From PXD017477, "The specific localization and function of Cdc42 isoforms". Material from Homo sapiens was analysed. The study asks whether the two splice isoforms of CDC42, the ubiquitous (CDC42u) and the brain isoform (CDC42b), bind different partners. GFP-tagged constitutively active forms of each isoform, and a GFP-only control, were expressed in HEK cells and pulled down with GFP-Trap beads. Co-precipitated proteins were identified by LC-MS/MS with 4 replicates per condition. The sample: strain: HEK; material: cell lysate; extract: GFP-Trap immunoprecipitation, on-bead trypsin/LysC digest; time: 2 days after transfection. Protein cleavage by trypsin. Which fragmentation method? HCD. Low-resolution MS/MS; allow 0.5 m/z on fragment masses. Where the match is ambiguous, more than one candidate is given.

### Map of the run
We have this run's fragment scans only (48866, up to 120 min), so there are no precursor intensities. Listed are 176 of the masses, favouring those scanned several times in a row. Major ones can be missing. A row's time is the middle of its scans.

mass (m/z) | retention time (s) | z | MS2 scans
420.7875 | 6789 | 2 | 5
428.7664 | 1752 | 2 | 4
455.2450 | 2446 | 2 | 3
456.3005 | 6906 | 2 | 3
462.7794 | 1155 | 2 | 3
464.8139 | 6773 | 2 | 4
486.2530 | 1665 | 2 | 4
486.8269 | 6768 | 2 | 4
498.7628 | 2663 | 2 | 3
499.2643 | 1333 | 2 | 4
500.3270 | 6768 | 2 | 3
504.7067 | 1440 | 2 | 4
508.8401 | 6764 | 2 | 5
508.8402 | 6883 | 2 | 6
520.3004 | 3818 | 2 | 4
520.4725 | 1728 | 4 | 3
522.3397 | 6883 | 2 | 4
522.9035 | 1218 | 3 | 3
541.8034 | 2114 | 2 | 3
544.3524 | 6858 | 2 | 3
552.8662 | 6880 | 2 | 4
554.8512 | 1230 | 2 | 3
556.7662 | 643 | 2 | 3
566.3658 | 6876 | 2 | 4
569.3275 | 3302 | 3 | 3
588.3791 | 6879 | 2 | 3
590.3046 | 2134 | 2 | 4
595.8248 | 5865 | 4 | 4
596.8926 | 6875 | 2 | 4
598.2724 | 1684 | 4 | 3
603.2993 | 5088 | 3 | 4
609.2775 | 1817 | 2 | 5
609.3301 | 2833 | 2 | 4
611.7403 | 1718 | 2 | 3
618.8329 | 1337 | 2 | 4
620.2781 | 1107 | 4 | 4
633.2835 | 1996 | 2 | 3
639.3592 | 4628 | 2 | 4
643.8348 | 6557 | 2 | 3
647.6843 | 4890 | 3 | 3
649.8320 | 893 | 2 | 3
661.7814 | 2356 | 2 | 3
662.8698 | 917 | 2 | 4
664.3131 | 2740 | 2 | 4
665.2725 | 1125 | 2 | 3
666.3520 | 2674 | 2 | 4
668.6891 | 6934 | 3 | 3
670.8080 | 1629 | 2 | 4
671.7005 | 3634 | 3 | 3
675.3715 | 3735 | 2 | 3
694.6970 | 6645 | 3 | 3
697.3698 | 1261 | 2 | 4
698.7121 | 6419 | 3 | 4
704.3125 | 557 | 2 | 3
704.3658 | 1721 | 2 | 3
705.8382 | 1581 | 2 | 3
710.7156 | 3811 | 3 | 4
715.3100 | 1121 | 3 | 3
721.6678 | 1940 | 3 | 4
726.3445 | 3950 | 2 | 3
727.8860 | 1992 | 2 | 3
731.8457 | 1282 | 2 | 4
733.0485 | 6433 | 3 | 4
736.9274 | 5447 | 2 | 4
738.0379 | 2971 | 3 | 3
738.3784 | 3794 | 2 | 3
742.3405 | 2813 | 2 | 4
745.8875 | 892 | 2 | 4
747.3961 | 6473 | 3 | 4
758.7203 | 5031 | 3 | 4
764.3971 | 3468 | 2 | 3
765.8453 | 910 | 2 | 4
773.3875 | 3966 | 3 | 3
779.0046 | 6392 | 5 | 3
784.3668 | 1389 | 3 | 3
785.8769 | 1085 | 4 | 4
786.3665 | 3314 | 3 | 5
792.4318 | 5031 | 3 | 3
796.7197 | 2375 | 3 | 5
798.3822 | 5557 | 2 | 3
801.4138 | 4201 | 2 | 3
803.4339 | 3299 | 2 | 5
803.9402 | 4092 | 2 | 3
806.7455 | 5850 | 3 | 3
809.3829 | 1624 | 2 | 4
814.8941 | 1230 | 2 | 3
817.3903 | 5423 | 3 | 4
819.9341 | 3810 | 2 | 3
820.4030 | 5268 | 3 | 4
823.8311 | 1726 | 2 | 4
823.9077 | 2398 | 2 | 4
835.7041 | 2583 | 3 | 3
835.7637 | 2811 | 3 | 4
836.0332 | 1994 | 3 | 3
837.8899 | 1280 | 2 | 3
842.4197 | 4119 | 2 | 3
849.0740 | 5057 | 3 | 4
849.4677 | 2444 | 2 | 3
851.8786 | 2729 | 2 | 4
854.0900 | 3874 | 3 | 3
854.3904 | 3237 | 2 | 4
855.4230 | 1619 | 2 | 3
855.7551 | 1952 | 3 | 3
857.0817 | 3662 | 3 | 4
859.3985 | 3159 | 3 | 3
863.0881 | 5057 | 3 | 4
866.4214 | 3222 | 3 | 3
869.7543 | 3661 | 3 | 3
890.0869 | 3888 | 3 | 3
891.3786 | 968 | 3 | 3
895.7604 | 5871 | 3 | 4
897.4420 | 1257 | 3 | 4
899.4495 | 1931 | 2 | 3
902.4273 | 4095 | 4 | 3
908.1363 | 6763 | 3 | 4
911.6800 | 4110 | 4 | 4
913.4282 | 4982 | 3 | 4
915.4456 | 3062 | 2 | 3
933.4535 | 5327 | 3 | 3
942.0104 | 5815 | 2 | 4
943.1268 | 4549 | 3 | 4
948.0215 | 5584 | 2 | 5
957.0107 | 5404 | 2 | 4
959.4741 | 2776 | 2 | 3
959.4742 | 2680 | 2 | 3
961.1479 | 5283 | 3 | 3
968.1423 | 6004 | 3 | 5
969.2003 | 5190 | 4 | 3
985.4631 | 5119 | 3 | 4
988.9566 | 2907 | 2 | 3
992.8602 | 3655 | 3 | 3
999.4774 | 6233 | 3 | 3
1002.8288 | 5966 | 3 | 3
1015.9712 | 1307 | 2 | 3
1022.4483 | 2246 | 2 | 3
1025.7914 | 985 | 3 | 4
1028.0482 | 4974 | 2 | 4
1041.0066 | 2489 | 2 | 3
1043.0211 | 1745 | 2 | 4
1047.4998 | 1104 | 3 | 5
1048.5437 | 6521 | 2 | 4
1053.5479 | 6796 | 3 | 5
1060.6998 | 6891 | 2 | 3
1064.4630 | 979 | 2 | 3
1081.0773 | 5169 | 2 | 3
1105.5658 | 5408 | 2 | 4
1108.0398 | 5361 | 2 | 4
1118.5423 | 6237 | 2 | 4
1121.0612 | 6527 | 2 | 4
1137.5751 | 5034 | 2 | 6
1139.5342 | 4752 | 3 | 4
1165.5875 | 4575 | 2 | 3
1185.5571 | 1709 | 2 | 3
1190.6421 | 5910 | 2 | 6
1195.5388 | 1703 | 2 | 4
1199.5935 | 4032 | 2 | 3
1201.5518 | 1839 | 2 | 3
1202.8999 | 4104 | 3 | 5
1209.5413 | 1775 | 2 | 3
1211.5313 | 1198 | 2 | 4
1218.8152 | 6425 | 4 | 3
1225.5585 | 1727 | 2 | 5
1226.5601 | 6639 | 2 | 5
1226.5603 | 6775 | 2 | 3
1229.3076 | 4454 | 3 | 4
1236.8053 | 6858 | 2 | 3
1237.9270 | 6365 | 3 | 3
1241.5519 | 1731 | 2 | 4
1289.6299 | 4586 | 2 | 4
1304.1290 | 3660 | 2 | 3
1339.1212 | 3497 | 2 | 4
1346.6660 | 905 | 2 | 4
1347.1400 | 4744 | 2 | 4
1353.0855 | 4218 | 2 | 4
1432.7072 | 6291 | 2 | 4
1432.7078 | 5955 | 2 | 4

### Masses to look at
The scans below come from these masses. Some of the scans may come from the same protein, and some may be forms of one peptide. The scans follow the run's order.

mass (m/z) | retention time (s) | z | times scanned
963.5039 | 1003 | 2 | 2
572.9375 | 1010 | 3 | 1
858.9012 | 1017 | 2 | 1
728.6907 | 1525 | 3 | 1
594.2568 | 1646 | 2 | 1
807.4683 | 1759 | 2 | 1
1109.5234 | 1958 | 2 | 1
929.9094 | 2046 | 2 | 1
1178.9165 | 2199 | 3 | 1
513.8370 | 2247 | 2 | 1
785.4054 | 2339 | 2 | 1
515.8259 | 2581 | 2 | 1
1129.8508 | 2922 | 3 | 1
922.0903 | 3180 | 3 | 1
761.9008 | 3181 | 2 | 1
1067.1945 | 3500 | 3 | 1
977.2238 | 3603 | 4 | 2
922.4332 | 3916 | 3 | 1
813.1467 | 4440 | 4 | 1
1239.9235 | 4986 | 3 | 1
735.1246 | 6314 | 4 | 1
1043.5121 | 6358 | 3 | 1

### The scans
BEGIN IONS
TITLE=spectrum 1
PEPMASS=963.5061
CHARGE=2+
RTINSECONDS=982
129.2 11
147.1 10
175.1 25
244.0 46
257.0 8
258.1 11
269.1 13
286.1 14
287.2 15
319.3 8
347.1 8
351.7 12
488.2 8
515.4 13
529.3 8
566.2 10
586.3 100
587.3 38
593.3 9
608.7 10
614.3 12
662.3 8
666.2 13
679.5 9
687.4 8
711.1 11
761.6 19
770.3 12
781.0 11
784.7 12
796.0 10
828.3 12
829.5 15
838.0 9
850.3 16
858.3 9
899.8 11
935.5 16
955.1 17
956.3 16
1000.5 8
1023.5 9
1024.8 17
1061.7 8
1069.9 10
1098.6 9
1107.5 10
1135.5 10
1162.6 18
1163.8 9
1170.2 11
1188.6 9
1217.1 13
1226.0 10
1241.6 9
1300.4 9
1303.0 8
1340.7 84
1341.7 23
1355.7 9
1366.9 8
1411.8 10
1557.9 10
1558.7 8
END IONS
Peaks accounted for: y1 = 175.1 | y3 = 347.1 | y5 = 515.4 | y6 = 586.3 | y6 isotope = 587.3 | y8 = 829.5 | b11 = 1340.7 | b11 isotope = 1341.7 | b12 = 1411.8 | y14 = 1557.9 | y14 isotope = 1558.7
Suggested sequence: VLREQLQTEQDAPAATR, probability 0.99
From: E3 ubiquitin-protein ligase RNF170 (RNF170, Q96K19)

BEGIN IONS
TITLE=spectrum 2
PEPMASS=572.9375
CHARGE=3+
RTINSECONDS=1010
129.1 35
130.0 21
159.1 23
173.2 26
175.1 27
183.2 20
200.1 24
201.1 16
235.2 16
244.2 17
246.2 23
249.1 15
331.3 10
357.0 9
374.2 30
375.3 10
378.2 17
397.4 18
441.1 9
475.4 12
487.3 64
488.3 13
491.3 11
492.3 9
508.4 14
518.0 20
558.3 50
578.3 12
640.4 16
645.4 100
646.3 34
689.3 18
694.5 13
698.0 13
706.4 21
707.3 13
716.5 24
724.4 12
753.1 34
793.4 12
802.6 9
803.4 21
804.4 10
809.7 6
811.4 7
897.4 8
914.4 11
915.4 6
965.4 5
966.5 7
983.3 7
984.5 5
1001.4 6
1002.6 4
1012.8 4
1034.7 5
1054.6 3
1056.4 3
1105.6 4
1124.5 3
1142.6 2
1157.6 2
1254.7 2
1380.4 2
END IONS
Peaks accounted for: y1 = 175.1 | y4^2+ = 244.2 | y2 = 246.2 | b2-NH3 = 249.1 | y3 = 374.2 | y3 isotope = 375.3 | b3-NH3 = 378.2 | y4 = 487.3 | y4 isotope = 488.3 | b4-NH3 = 491.3 | b4 = 508.4 | y5 = 558.3 | b5-NH3 = 578.3 | y6 = 645.4 | y6 isotope = 646.3 | b6-H2O = 706.4 | y7 = 716.5 | b6 = 724.4 | b7-H2O = 793.4 | y8 = 803.4 | y8 isotope = 804.4 | b7 = 811.4 | b8-NH3 = 897.4 | b8 = 914.4 | b8 isotope = 915.4 | b9-H2O = 983.3 | b9-H2O isotope = 984.5 | b9 = 1001.4 | b10-H2O = 1054.6
Suggested sequence: QHELSESCSASALQAR, probability 0.90
From: Vacuolar protein sorting-associated protein 37A (VPS37A, Q8NEZ2)

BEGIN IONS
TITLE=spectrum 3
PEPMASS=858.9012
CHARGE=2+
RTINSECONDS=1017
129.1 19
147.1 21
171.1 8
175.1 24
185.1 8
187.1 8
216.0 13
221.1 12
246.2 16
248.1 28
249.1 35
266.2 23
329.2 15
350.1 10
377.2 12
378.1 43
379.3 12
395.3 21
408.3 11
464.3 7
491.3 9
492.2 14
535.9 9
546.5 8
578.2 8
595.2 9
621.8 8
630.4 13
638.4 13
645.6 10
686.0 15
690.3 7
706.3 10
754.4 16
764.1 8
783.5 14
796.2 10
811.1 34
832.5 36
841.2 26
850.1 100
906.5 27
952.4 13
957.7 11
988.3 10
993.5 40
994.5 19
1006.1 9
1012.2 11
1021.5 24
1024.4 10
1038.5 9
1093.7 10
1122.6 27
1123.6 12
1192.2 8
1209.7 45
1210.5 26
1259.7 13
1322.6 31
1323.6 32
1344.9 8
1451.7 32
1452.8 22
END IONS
The same neutral mass as scan 2, in a different charge state and at about the same time. Shared peaks include scan 2's b7, y1, y2 and y6.
Peaks accounted for: y1 = 175.1 | y2 = 246.2 | b2-H2O = 248.1 | b2-NH3 = 249.1 | b2 = 266.2 | b3-H2O = 377.2 | b3-NH3 = 378.1 | b3-NH3 isotope = 379.3 | b3 = 395.3 | b4-NH3 = 491.3 | b5-NH3 = 578.2 | b5 = 595.2 | y6 = 645.6 | b6-H2O = 706.3 | b7 = 811.1 | precursor-H2O^2+ = 850.1 | y9 = 906.5 | y10 = 993.5 | y10 isotope = 994.5 | y11 = 1122.6 | y11 isotope = 1123.6 | y12 = 1209.7 | y12 isotope = 1210.5 | y13 = 1322.6 | y13 isotope = 1323.6 | y14 = 1451.7 | y14 isotope = 1452.8
Suggested sequence: QHELSESCSASALQAR, probability 0.90
From: Vacuolar protein sorting-associated protein 37A (VPS37A, Q8NEZ2)

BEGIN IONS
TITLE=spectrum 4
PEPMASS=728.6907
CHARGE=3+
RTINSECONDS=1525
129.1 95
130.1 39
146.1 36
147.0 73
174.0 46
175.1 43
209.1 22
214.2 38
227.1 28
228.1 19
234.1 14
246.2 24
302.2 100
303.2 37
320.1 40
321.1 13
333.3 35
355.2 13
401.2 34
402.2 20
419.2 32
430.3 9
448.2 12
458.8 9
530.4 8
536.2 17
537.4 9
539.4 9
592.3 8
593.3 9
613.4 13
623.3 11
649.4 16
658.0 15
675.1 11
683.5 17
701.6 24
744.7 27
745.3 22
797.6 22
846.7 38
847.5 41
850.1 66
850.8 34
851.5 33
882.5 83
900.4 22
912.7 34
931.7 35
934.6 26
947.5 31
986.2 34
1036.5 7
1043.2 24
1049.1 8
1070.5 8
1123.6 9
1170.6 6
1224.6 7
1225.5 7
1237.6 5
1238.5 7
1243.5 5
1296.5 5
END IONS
Peaks accounted for: y1-H2O = 129.1 | y1 = 147.0 | b2 = 214.2 | a3 = 333.3 | y4 = 536.2 | y16^3+ = 658.0 | y11^2+ = 683.5 | y13^2+ = 797.6 | y15^2+ = 912.7 | b8 = 947.5 | y16^2+ = 986.2 | y8 = 1036.5 | y17^2+ = 1043.2 | y9 = 1123.6 | y10 = 1237.6
Suggested sequence: VNFTEIDKNSKEQDNQFK, probability 0.99
From: ATPase family gene 2 protein homolog A (AFG2A, Q8NB90)

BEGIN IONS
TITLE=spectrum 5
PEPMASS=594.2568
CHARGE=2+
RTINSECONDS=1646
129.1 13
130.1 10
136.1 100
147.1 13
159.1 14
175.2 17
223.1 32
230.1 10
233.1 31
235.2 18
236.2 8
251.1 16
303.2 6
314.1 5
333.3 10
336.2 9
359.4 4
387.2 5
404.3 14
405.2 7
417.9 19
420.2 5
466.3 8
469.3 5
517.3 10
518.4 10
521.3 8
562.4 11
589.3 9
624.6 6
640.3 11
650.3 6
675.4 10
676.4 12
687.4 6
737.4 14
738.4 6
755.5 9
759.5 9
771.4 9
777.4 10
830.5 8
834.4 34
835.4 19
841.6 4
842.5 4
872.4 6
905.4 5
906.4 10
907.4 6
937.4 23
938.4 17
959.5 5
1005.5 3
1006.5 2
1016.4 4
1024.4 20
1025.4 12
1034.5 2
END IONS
Peaks accounted for: y1-H2O = 129.1 | y1 = 147.1 | imm W = 159.1 | a2 = 223.1 | b2-H2O = 233.1 | b2 = 251.1 | y2 = 333.3 | b3-H2O = 336.2 | y7^2+ = 417.9 | y8^2+ = 469.3 | y4 = 521.3 | y5 = 650.3 | y6 = 737.4 | y6 isotope = 738.4 | y7 = 834.4 | y7 isotope = 835.4 | y8 = 937.4 | y8 isotope = 938.4 | y9 = 1024.4 | y9 isotope = 1025.4
Suggested sequence: YSCPSESTWK, probability 0.90
From: Protein MON2 homolog (MON2, Q7Z3U7)

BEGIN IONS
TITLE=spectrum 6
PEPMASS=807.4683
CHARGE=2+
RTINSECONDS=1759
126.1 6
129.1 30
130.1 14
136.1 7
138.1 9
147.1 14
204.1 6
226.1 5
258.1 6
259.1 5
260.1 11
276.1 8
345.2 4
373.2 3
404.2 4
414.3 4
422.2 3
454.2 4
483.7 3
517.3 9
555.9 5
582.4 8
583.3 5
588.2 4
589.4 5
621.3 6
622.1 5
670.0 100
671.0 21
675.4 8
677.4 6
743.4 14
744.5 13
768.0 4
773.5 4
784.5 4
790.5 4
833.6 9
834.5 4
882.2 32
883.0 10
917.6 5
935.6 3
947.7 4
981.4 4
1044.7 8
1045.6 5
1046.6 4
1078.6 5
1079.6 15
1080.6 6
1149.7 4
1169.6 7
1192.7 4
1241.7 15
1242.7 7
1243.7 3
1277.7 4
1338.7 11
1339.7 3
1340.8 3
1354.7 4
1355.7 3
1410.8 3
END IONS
Peaks accounted for: y1-H2O = 129.1 | y1 = 147.1 | b2-H2O = 258.1 | y2 = 260.1 | b2 = 276.1 | a3 = 345.2 | y5 = 517.3 | y13^2+ = 670.0 | y14^2+ = 743.4 | y9 = 917.6 | b10-H2O = 1079.6 | y12 = 1241.7 | y12 isotope = 1242.7 | y13 = 1338.7 | y13 isotope = 1339.7 | b13 = 1354.7 | b13 isotope = 1355.7
Suggested sequence: KFPPVKEAAESGIIK, probability 0.99
From: Protein MON2 homolog (MON2, Q7Z3U7)

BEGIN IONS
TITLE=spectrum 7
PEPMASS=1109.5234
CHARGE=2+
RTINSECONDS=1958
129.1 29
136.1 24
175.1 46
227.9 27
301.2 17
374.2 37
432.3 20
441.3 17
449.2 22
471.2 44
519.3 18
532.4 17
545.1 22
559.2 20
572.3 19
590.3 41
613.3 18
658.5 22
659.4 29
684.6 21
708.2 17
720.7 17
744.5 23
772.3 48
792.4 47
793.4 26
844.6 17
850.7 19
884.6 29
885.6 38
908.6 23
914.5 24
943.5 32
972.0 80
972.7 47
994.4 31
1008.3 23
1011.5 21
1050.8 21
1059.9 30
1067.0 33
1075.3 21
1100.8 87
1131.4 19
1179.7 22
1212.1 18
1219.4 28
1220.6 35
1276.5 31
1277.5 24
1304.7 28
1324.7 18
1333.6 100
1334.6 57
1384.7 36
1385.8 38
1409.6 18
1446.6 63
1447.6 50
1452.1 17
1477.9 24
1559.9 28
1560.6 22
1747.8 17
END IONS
Peaks accounted for: y1 = 175.1 | y3 = 374.2 | b5 = 471.2 | y5-H2O = 572.3 | y5 = 590.3 | y13-H2O^2+ = 658.5 | b7 = 659.4 | b8 = 772.3 | y7 = 792.4 | y7 isotope = 793.4 | b9 = 885.6 | a10 = 914.5 | y9 = 994.4 | y21^2+ = 1059.9 | precursor-H2O^2+ = 1100.8 | y11 = 1219.4 | y12 = 1276.5 | y12 isotope = 1277.5 | y13 = 1333.6 | y13 isotope = 1334.6 | b15-NH3 = 1409.6 | y14 = 1446.6 | y14 isotope = 1447.6 | y15 = 1559.9 | y17 = 1747.8
Suggested sequence: VKGADGMILGGPQSDSDTDAQR, probability 0.99
From: ATPase family gene 2 protein homolog A (AFG2A, Q8NB90)

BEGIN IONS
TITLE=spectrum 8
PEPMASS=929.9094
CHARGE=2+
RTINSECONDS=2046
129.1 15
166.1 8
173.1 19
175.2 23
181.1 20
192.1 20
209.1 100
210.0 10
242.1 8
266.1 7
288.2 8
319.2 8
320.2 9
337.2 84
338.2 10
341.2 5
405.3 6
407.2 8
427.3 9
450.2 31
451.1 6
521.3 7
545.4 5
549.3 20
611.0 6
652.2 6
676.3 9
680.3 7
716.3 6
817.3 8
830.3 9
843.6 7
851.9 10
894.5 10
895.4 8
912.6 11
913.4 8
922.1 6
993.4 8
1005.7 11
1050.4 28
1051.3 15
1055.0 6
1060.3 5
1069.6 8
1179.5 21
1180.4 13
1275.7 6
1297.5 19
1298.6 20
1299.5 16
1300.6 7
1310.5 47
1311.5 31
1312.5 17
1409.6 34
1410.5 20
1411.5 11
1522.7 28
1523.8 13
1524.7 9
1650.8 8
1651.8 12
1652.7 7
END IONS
Peaks accounted for: y1 = 175.2 | a2 = 181.1 | b2-NH3 = 192.1 | b2 = 209.1 | b3-H2O = 319.2 | b3-NH3 = 320.2 | b3 = 337.2 | b7^2+ = 405.3 | y3 = 427.3 | b4 = 450.2 | b4 isotope = 451.1 | a5 = 521.3 | b5 = 549.3 | b6 = 680.3 | y5 = 716.3 | y6 = 830.3 | y14^2+ = 894.5 | y7 = 993.4 | y8 = 1050.4 | y8 isotope = 1051.3 | y9 = 1179.5 | y9 isotope = 1180.4 | y10 = 1310.5 | y10 isotope = 1311.5 | y11 = 1409.6 | y11 isotope = 1410.5 | y12 = 1522.7 | y12 isotope = 1523.8 | y13 = 1650.8
Suggested sequence: AHQLVMEGYNWCHDR, probability 0.90
From: Serine/threonine-protein phosphatase 2A catalytic subunit alpha isoform (PPP2CA, P67775) (or a close relative)

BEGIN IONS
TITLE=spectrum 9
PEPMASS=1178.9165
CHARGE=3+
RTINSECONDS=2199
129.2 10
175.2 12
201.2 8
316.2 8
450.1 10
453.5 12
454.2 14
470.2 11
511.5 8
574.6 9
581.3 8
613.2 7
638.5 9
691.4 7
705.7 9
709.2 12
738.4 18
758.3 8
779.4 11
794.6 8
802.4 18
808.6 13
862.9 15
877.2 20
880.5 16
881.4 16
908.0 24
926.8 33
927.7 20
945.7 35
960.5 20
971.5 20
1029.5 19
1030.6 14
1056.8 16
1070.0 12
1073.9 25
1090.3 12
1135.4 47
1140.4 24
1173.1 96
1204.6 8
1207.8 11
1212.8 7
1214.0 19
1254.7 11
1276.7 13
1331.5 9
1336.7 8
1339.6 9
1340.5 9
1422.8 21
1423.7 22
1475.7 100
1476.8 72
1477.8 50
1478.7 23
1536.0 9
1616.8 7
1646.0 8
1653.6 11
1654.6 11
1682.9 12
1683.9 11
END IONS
Peaks accounted for: y1 = 175.2 | a2 = 201.2 | b3 = 316.2 | b5 = 581.3 | b7-H2O = 691.4 | b7 = 709.2 | y6 = 779.4 | b14^2+ or y20-H2O^3+ = 808.6 | b15^2+ = 877.2 | b16^2+ = 926.8 | y16^2+ = 960.5 | y17^2+ = 1029.5 | b18^2+ = 1056.8 | y27^3+ = 1073.9 | y29^3+ = 1135.4 | precursor-H2O^3+ = 1173.1 | b11-H2O = 1204.6 | y10 = 1207.8 | b21^2+ = 1214.0 | b22-H2O^2+ = 1254.7 | y11 = 1336.7 | y12 = 1423.7
Suggested sequence: MPSHQGAEQQQQQHHVFISQ(+0.98)VVTEKEFLSR, probability 0.45 or MPSHQGAEQQQQQHHVFISQVVTEKEFLSR at M+1, probability 0.15 or MPSHQGAEQQQQQ(+0.98)HHVFISQVVTEKEFLSR, probability 0.10 or MPSHQGAEQQQQ(+0.98)QHHVFISQVVTEKEFLSR, probability 0.10
From: Protein transport protein Sec31A (SEC31A, O94979), if the peptide is right

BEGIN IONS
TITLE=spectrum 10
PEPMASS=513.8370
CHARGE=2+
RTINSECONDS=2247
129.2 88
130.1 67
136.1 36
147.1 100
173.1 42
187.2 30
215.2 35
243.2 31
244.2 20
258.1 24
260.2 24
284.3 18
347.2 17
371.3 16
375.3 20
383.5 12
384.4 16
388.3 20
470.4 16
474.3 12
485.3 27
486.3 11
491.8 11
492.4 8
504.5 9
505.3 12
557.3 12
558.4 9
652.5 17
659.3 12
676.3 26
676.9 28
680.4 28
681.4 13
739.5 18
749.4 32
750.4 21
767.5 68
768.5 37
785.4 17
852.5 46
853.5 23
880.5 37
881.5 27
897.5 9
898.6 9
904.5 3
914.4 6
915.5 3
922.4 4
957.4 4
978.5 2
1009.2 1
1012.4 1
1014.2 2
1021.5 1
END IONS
Peaks accounted for: y1-H2O = 129.2 | y1 = 147.1 | a2 = 187.2 | b2 = 215.2 | y2-NH3 = 243.2 | y2 = 260.2 | b5^2+ = 284.3 | y3 = 347.2 | b3 = 371.3 | b7^2+ = 384.4 | b4 = 470.4 | y5 = 557.3 | a6 = 652.5 | b6 = 680.4 | b6 isotope = 681.4 | a7 = 739.5 | b7-H2O = 749.4 | b7 = 767.5 | b7 isotope = 768.5 | b8 = 880.5 | b8 isotope = 881.5
Suggested sequence: TLRVPLSLK, probability 0.99
From: Protein MON2 homolog (MON2, Q7Z3U7)

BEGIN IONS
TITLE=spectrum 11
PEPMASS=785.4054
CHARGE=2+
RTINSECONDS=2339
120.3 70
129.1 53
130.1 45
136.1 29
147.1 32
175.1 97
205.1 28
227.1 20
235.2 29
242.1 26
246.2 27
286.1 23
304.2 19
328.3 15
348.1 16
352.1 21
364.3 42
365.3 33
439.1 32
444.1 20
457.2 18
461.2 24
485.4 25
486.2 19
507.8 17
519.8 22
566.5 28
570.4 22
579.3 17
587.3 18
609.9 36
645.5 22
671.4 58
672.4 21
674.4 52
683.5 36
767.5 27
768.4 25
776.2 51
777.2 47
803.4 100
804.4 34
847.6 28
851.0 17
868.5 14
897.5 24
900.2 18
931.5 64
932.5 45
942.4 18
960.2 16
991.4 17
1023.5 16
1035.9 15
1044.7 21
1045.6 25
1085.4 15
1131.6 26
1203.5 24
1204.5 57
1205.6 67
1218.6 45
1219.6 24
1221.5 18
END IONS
Peaks accounted for: imm F = 120.3 | y1 = 175.1 | b2 = 205.1 | b3 = 352.1 | b4 = 439.1 | y4-H2O = 485.4 | y10^2+ = 566.5 | y11^2+ = 609.9 | y6 = 674.4 | y12^2+ = 683.5 | b7 = 767.5 | precursor-H2O^2+ = 776.2 | y7 = 803.4 | y7 isotope = 804.4 | a8 = 868.5 | y8 = 931.5 | y8 isotope = 932.5 | y9 = 1044.7 | y10 = 1131.6 | y11 = 1218.6 | y11 isotope = 1219.6
Suggested sequence: GFFSSLKENGSQLR, probability 0.99
From: Endoplasmic reticulum aminopeptidase 1 (ERAP1, Q9NZ08)

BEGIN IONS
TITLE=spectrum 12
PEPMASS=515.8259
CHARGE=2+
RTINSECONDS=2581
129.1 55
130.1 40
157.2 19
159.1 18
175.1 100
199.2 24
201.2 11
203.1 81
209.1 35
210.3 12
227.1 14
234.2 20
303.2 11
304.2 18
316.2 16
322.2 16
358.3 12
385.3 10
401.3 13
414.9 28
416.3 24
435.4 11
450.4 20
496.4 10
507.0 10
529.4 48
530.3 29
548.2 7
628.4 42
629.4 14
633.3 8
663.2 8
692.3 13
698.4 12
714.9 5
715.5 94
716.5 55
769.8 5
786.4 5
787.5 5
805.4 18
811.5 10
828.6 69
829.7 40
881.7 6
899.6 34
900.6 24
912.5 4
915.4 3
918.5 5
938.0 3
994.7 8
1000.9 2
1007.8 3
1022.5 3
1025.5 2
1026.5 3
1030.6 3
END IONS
Peaks accounted for: y1-H2O = 157.2 | y1 or a2 = 175.1 | b2 = 203.1 | y2 = 303.2 | b3 = 316.2 | y6^2+ = 358.3 | y7^2+ = 414.9 | y3 = 416.3 | y8^2+ = 450.4 | precursor-H2O^2+ = 507.0 | y4 = 529.4 | y5 = 628.4 | y5 isotope = 629.4 | y6-NH3 = 698.4 | y6 = 715.5 | y6 isotope = 716.5 | y7-NH3 = 811.5 | y7 = 828.6 | y7 isotope = 829.7 | y8-H2O = 881.7 | y8 = 899.6 | y8 isotope = 900.6
Suggested sequence: MALSVLLKR, probability 0.99
From: Protein MON2 homolog (MON2, Q7Z3U7)

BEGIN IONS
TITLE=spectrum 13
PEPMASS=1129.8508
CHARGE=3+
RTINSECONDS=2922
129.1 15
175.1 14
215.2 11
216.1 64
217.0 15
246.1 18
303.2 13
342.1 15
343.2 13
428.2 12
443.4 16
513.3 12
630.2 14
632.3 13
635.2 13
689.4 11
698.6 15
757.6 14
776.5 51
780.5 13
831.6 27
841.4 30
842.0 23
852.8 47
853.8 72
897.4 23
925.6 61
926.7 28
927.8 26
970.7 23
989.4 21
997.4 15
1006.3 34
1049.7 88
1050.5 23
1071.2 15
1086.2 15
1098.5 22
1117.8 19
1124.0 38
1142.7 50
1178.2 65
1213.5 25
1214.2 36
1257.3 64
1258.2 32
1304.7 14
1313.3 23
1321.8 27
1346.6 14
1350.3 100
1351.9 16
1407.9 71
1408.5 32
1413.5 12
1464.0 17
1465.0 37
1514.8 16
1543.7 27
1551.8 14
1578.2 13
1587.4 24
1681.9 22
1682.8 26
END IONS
Peaks accounted for: y1 = 175.1 | b2 = 216.1 | b3 = 303.2 | b5-H2O = 443.4 | y6 = 630.2 | b7 = 689.4 | y15^2+ = 776.5 | b18-H2O^2+ = 852.8 | y9 = 897.4 | y19^2+ = 970.7 | y20^2+ = 1006.3 | y21^2+ = 1049.7 | y22^2+ = 1142.7 | y23^2+ = 1178.2 | y25^2+ = 1257.3 | y26^2+ = 1321.8 | y27^2+ = 1350.3 | y28^2+ = 1407.9 | y14 = 1465.0 | y30^2+ = 1514.8 | y31^2+ = 1543.7 | y15 = 1551.8
Suggested sequence: SQSGTLDGESAAWSASGEDSRGQPEGPLPSSSPR, probability 0.99
From: Tuberin (TSC2, P49815)

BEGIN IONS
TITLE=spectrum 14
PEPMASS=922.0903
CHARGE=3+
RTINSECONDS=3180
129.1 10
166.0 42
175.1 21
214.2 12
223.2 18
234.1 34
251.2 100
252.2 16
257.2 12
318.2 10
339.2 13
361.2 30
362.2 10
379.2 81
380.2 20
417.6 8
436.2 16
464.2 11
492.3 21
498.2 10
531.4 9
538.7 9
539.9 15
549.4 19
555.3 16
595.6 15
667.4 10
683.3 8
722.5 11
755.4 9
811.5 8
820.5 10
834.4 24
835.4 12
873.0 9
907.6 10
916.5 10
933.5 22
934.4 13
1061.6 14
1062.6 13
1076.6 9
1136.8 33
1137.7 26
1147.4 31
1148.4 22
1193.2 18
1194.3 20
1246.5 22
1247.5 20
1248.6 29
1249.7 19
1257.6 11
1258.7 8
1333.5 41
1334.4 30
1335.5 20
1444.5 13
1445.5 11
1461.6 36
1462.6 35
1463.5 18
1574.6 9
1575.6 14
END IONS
Peaks accounted for: none
Suggested sequence: no reliable match

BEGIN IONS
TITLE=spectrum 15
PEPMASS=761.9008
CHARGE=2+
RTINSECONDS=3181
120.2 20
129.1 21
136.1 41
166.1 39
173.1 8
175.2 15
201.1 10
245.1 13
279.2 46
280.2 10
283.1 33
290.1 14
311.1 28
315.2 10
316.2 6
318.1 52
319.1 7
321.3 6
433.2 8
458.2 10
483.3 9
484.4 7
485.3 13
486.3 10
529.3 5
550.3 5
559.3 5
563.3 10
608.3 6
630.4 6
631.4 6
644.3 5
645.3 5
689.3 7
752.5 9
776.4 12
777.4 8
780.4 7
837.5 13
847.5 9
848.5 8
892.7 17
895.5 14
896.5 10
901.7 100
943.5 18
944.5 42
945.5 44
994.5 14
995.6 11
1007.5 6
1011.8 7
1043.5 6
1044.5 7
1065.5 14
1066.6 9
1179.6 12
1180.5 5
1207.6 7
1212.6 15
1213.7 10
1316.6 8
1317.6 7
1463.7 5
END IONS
Peaks accounted for: imm F = 120.2 | y1-H2O = 129.1 | a2 = 283.1 | b2 = 311.1 | b3 = 458.2 | b4 = 529.3 | y5 = 608.3 | y7 = 780.4 | y8 = 895.5 | y8 isotope = 896.5 | y9 = 994.5 | y9 isotope = 995.6 | y10 = 1065.5 | y10 isotope = 1066.6 | y11 = 1212.6 | y11 isotope = 1213.7
Suggested sequence: YFFAVDTAYVAKK, probability 0.99
From: Protein YIF1A (YIF1A, O95070)

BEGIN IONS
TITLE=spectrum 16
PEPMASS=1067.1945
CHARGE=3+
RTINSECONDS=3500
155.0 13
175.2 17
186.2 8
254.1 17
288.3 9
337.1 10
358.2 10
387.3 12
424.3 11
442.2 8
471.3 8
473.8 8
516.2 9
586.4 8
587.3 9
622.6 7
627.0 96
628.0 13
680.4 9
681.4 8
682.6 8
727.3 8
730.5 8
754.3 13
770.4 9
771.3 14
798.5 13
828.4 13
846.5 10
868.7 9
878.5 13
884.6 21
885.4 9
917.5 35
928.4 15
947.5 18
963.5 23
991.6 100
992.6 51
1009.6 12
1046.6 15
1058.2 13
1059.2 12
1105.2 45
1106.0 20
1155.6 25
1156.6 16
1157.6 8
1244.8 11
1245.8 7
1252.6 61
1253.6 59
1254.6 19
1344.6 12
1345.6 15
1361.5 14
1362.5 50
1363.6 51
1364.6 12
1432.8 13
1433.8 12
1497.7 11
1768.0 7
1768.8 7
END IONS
Peaks accounted for: y1 = 175.2 | y2 = 288.3 | a4 = 424.3 | y11^2+ = 627.0 | b6 = 680.4 | y6 = 727.3 | y7 = 798.5 | b8 = 878.5 | y16^2+ = 884.6 | y17^2+ = 928.4 | b9 = 991.6 | b9 isotope = 992.6 | y21^2+ = 1105.2 | y10 = 1155.6 | y10 isotope = 1156.6 | b12 = 1244.8 | b12 isotope = 1245.8 | y11 = 1252.6 | y11 isotope = 1253.6 | b26^2+ = 1344.6 | b13 = 1345.6 | y12-H2O = 1363.6 | y12-H2O isotope = 1364.6 | b14 = 1432.8 | b14 isotope = 1433.8 | y16 = 1768.0 | y16 isotope = 1768.8
Suggested sequence: TPPRDLPTIPGVTSPSSDEPPMEASQSHLR, probability 0.90
From: Eukaryotic translation initiation factor 4E-binding protein 1 (EIF4EBP1, Q13541)

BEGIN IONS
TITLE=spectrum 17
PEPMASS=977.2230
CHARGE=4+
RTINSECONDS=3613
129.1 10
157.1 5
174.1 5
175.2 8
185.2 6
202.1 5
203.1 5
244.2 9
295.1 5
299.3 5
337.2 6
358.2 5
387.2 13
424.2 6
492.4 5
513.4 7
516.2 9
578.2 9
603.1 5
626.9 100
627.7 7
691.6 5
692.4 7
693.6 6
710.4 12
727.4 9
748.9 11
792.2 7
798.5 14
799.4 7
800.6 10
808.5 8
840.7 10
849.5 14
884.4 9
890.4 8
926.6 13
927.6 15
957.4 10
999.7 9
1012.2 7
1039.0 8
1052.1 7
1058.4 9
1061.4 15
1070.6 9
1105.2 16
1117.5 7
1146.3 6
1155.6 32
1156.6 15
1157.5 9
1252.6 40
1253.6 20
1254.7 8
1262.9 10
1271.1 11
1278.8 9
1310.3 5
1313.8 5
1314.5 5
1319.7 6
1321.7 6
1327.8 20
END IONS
Relative to scan 16, the neutral mass is about 706.30 Da heavier. Shared peaks include scan 16's y1, y6, y7, y10, y11, y11^2+, y16^2+ and y21^2+.
Peaks accounted for: y1-H2O = 157.1 | a2 = 174.1 | y1 = 175.2 | b2 = 202.1 | b3 = 299.3 | y10^2+ = 578.2 | y11^2+ = 626.9 | b7-H3PO4 or y6-NH3 = 710.4 | y6 = 727.4 | y13^2+ = 748.9 | y7 = 798.5 | y7 isotope = 799.4 | b15-H3PO4^2+ = 800.6 | b7 or y23^3+ = 808.5 | y16^2+ = 884.4 | b17^2+ = 926.6 | y8 = 927.6 | y9 = 1058.4 | y21^2+ = 1105.2 | y10 = 1155.6 | y10 isotope = 1156.6 | y11 = 1252.6 | y11 isotope = 1253.6 | b24^2+ = 1262.9 | b25-H3PO4^2+ = 1278.8 | b25^2+ = 1327.8
Suggested sequence: NSPVTKT(+79.97)PPRDLPTIPGVTSPSSDEPPMEASQSHLR, probability 0.65 or NSPVT(+79.97)KTPPRDLPTIPGVTSPSSDEPPMEASQSHLR, probability 0.20 or NS(+79.97)PVTKTPPRDLPTIPGVTSPSSDEPPMEASQSHLR, probability 0.05
These differ only in where the modification sits.
From: Eukaryotic translation initiation factor 4E-binding protein 1 (EIF4EBP1, Q13541)

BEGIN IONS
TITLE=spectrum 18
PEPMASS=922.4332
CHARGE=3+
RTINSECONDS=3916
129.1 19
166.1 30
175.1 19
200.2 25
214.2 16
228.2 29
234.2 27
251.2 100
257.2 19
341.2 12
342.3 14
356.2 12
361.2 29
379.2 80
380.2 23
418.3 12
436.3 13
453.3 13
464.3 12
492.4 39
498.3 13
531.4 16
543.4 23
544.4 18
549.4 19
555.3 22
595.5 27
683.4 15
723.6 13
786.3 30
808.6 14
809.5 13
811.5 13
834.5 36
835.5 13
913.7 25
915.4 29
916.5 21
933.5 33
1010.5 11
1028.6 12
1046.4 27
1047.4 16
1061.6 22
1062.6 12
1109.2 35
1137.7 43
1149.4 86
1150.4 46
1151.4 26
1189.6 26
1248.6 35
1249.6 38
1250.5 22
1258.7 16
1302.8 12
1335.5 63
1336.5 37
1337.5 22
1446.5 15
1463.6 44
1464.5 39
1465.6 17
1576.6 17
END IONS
Peaks accounted for: y1 = 175.1 | b2 = 251.2 | y6^2+ = 342.3 | y3 = 361.2 | b3 = 379.2 | b3 isotope = 380.2 | a4 = 464.3 | b4 = 492.4 | y4 = 498.3 | b5-H2O or b10^2+ = 531.4 | b5 = 549.4 | y5 = 555.3 | b11^2+ = 595.5 | y6 = 683.4 | y7 = 786.3 | b8 = 834.5 | b8 isotope = 835.5 | y8 = 915.4 | b9 = 933.5 | y9 = 1046.4 | y9 isotope = 1047.4 | b10 = 1061.6 | b10 isotope = 1062.6 | y20^2+ = 1109.2 | y21^2+ = 1137.7 | y10 = 1149.4 | y10 isotope = 1150.4 | b11 = 1189.6 | y11 = 1248.6 | b12 = 1302.8 | y12 = 1335.5 | y12 isotope = 1336.5 | y13 = 1463.6 | y13 isotope = 1464.5 | y14 = 1576.6
Suggested sequence: IHQIGPGMVQQIQSVCMECQGHGER, probability 0.90
From: DnaJ homolog subfamily A member 1 (DNAJA1, P31689)

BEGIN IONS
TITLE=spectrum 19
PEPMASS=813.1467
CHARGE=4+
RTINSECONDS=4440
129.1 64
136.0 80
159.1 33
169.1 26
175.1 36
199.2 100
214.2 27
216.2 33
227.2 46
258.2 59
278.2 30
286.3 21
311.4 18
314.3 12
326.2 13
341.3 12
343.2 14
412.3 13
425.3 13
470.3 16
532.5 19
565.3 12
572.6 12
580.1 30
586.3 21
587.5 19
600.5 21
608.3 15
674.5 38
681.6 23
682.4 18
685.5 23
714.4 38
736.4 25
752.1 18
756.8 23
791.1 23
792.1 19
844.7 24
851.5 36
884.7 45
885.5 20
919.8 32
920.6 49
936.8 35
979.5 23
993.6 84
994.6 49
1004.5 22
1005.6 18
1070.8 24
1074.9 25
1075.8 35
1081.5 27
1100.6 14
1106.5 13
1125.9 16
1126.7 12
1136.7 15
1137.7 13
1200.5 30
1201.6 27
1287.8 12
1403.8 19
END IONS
Peaks accounted for: imm Y = 136.0 | imm W = 159.1 | y1 = 175.1 | a2 = 199.2 | b2 = 227.2 | a3 = 286.3 | b3 = 314.3 | y3-NH3 = 326.2 | y3 = 343.2 | b4-NH3 = 425.3 | b23^3+ = 844.7 | y17^2+ = 920.6 | y26^3+ = 936.8 | y27^3+ = 979.5 | b28^3+ = 993.6 | y19^2+ or b20-H2O^2+ = 1075.8 | b11-H2O = 1081.5 | b22-H2O^2+ = 1200.5
Suggested sequence: LISKPVASDSTYFAWCPDGEHILTATCAPR, probability 0.90
From: Eukaryotic translation initiation factor 2A (EIF2A, Q9BY44)

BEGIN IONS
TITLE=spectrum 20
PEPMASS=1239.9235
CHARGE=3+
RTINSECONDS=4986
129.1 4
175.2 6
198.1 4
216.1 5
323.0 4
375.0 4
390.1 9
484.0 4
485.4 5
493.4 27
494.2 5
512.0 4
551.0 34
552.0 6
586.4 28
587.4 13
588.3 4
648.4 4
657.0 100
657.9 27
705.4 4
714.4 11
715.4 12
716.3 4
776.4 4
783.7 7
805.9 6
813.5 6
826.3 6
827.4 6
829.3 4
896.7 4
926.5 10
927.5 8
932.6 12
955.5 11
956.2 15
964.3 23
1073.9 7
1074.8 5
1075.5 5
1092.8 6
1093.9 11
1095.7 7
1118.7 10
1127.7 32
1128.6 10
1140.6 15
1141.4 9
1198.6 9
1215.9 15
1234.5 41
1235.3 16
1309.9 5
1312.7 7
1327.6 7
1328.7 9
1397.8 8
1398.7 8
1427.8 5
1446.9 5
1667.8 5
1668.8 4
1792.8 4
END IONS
Peaks accounted for: y1 = 175.2 | y9^2+ = 493.4 | b9^2+ = 512.0 | y10^2+ = 551.0 | y12^2+ = 657.0 | y13^2+ = 714.4 | y6 = 715.4 | y6 isotope = 716.3 | b7 = 826.3 | y8 = 829.3 | b16^2+ = 896.7 | y17^2+ = 964.3 | b19-H2O^2+ or b19-NH3^2+ = 1093.9 | y30^3+ = 1140.6 | y11-NH3 = 1198.6 | y22^2+ = 1215.9 | b23^2+ = 1309.9 | y12 = 1312.7 | b12-H2O = 1327.6 | b12-NH3 = 1328.7 | y13 = 1427.8 | y26^2+ = 1446.9
Suggested sequence: ALDRLQEVPHEGPMCDLLWSDPDDRGGWGISPR, probability 0.90
From: Serine/threonine-protein phosphatase 2A catalytic subunit alpha isoform (PPP2CA, P67775) (or a close relative)

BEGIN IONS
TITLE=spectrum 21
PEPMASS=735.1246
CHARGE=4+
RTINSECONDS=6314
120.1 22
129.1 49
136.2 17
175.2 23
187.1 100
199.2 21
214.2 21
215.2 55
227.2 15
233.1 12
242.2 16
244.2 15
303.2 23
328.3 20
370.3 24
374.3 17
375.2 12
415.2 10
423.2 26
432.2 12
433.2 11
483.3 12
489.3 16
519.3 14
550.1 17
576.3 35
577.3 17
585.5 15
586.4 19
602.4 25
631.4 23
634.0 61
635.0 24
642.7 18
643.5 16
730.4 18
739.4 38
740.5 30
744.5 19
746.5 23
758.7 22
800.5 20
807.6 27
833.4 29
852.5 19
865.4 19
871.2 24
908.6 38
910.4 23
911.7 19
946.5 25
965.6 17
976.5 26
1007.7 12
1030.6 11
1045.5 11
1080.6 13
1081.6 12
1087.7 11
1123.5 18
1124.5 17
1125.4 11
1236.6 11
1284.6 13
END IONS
Peaks accounted for: imm F = 120.1 | y1 = 175.2 | a2 = 187.1 | b2 = 215.2 | y2 = 303.2 | b3 = 328.3 | y6^2+ = 370.3 | y3 = 374.3 | y8^2+ = 483.3 | y4 = 489.3 | y15^3+ = 576.3 | y5 = 602.4 | y6 = 739.4 | b7-H2O = 746.5 | y14^2+ = 807.6 | y22^3+ = 833.4 | y7 = 852.5 | y24^3+ = 908.6 | y25^3+ = 946.5 | y8 = 965.6 | b9 = 1007.7 | y9 = 1080.6 | y19^2+ = 1087.7 | y11 = 1284.6
Suggested sequence: TLLIVSHDQGFLDDVCTDIIHLDAQR, probability 0.90
From: ATP-binding cassette sub-family F member 1 (ABCF1, Q8NE71)

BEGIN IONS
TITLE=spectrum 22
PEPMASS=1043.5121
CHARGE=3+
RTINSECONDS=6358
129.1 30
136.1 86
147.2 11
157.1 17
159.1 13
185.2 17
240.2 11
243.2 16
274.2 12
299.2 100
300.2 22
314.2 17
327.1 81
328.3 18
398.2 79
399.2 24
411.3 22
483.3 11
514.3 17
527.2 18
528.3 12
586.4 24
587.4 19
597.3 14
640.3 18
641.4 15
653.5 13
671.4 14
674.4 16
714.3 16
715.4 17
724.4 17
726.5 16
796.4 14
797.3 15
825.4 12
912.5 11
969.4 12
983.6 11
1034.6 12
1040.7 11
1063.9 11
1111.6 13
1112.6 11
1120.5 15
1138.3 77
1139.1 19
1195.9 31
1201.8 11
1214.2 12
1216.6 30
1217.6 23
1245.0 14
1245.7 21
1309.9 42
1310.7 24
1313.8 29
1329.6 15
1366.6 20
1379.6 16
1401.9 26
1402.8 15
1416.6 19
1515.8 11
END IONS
Peaks accounted for: y1-H2O = 129.1 | imm Y = 136.1 | y1 = 147.2 | imm W = 159.1 | a2 = 299.2 | b2 = 327.1 | b3 = 398.2 | b3 isotope = 399.2 | y3 = 411.3 | a4 = 483.3 | y4 = 597.3 | b5 = 640.3 | y5 = 726.5 | y6 = 825.4 | y15^2+ = 983.6 | y18^2+ = 1138.3 | y19^2+ = 1195.9 | y9 = 1216.6 | y9 isotope = 1217.6 | y21^2+ = 1309.9 | y22^2+ = 1366.6 | y10 = 1379.6 | y23^2+ = 1401.9
Suggested sequence: YYAIEVDPVLTVEEKYPYMVEWYTK, probability 0.99
From: Cytosolic 5'-nucleotidase 3A (NT5C3A, Q9H0P0)

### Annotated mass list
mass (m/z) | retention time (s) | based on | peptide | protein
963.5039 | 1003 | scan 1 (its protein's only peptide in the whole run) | VLREQLQTEQDAPAATR | RNF170 (rests on one peptide)
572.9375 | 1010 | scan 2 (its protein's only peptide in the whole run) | QHELSESCSASALQAR | VPS37A (rests on one peptide)
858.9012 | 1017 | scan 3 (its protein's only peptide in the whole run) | QHELSESCSASALQAR | VPS37A (rests on one peptide)
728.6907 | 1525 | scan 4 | VNFTEIDKNSKEQDNQFK | AFG2A
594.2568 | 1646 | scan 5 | YSCPSESTWK | MON2
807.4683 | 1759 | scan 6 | KFPPVKEAAESGIIK | MON2
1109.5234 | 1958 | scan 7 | VKGADGMILGGPQSDSDTDAQR | AFG2A
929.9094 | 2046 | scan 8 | AHQLVMEGYNWCHDR | PPP2CA (or a close relative)
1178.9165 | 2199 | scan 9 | MPSHQGAEQQQQQHHVFISQ(+0.98)VVTEKEFLSR (only a guess) | SEC31A, if the peptide is right
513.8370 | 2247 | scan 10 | TLRVPLSLK | MON2
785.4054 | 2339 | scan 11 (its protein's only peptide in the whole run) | GFFSSLKENGSQLR | ERAP1 (rests on one peptide)
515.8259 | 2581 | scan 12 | MALSVLLKR | MON2
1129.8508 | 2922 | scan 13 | SQSGTLDGESAAWSASGEDSRGQPEGPLPSSSPR | TSC2
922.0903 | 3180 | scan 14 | unknown | -
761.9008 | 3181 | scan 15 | YFFAVDTAYVAKK | YIF1A
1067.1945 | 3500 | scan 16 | TPPRDLPTIPGVTSPSSDEPPMEASQSHLR | EIF4EBP1
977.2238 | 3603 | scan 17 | NSPVTKT(+79.97)PPRDLPTIPGVTSPSSDEPPMEASQSHLR (site uncertain) | EIF4EBP1
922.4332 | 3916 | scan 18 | IHQIGPGMVQQIQSVCMECQGHGER | DNAJA1
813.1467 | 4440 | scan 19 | LISKPVASDSTYFAWCPDGEHILTATCAPR | EIF2A
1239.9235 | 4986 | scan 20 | ALDRLQEVPHEGPMCDLLWSDPDDRGGWGISPR | PPP2CA (or a close relative)
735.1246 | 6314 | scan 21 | TLLIVSHDQGFLDDVCTDIIHLDAQR | ABCF1
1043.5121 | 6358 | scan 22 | YYAIEVDPVLTVEEKYPYMVEWYTK | NT5C3A

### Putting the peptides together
- Scans 4 and 7: 2 peptides of ATPase family gene 2 protein homolog A (AFG2A, Q8NB90). These scans cover residues 195-216 and 332-349 of its 893 residues.
- Scans 5, 6, 10 and 12: 4 peptides of Protein MON2 homolog (MON2, Q7Z3U7). These scans cover residues 31-45, 1442-1460 and 1606-1614 of its 1717 residues.
- Scans 8 and 20: 2 peptides of Serine/threonine-protein phosphatase 2A catalytic subunit alpha isoform (PPP2CA, P67775). These scans cover residues 182-214 and 240-254 of its 309 residues. Each could also come from a close relative.
- Scans 16 and 17: 2 peptides of Eukaryotic translation initiation factor 4E-binding protein 1 (EIF4EBP1, Q13541). These scans cover residues 64-99 of its 118 residues.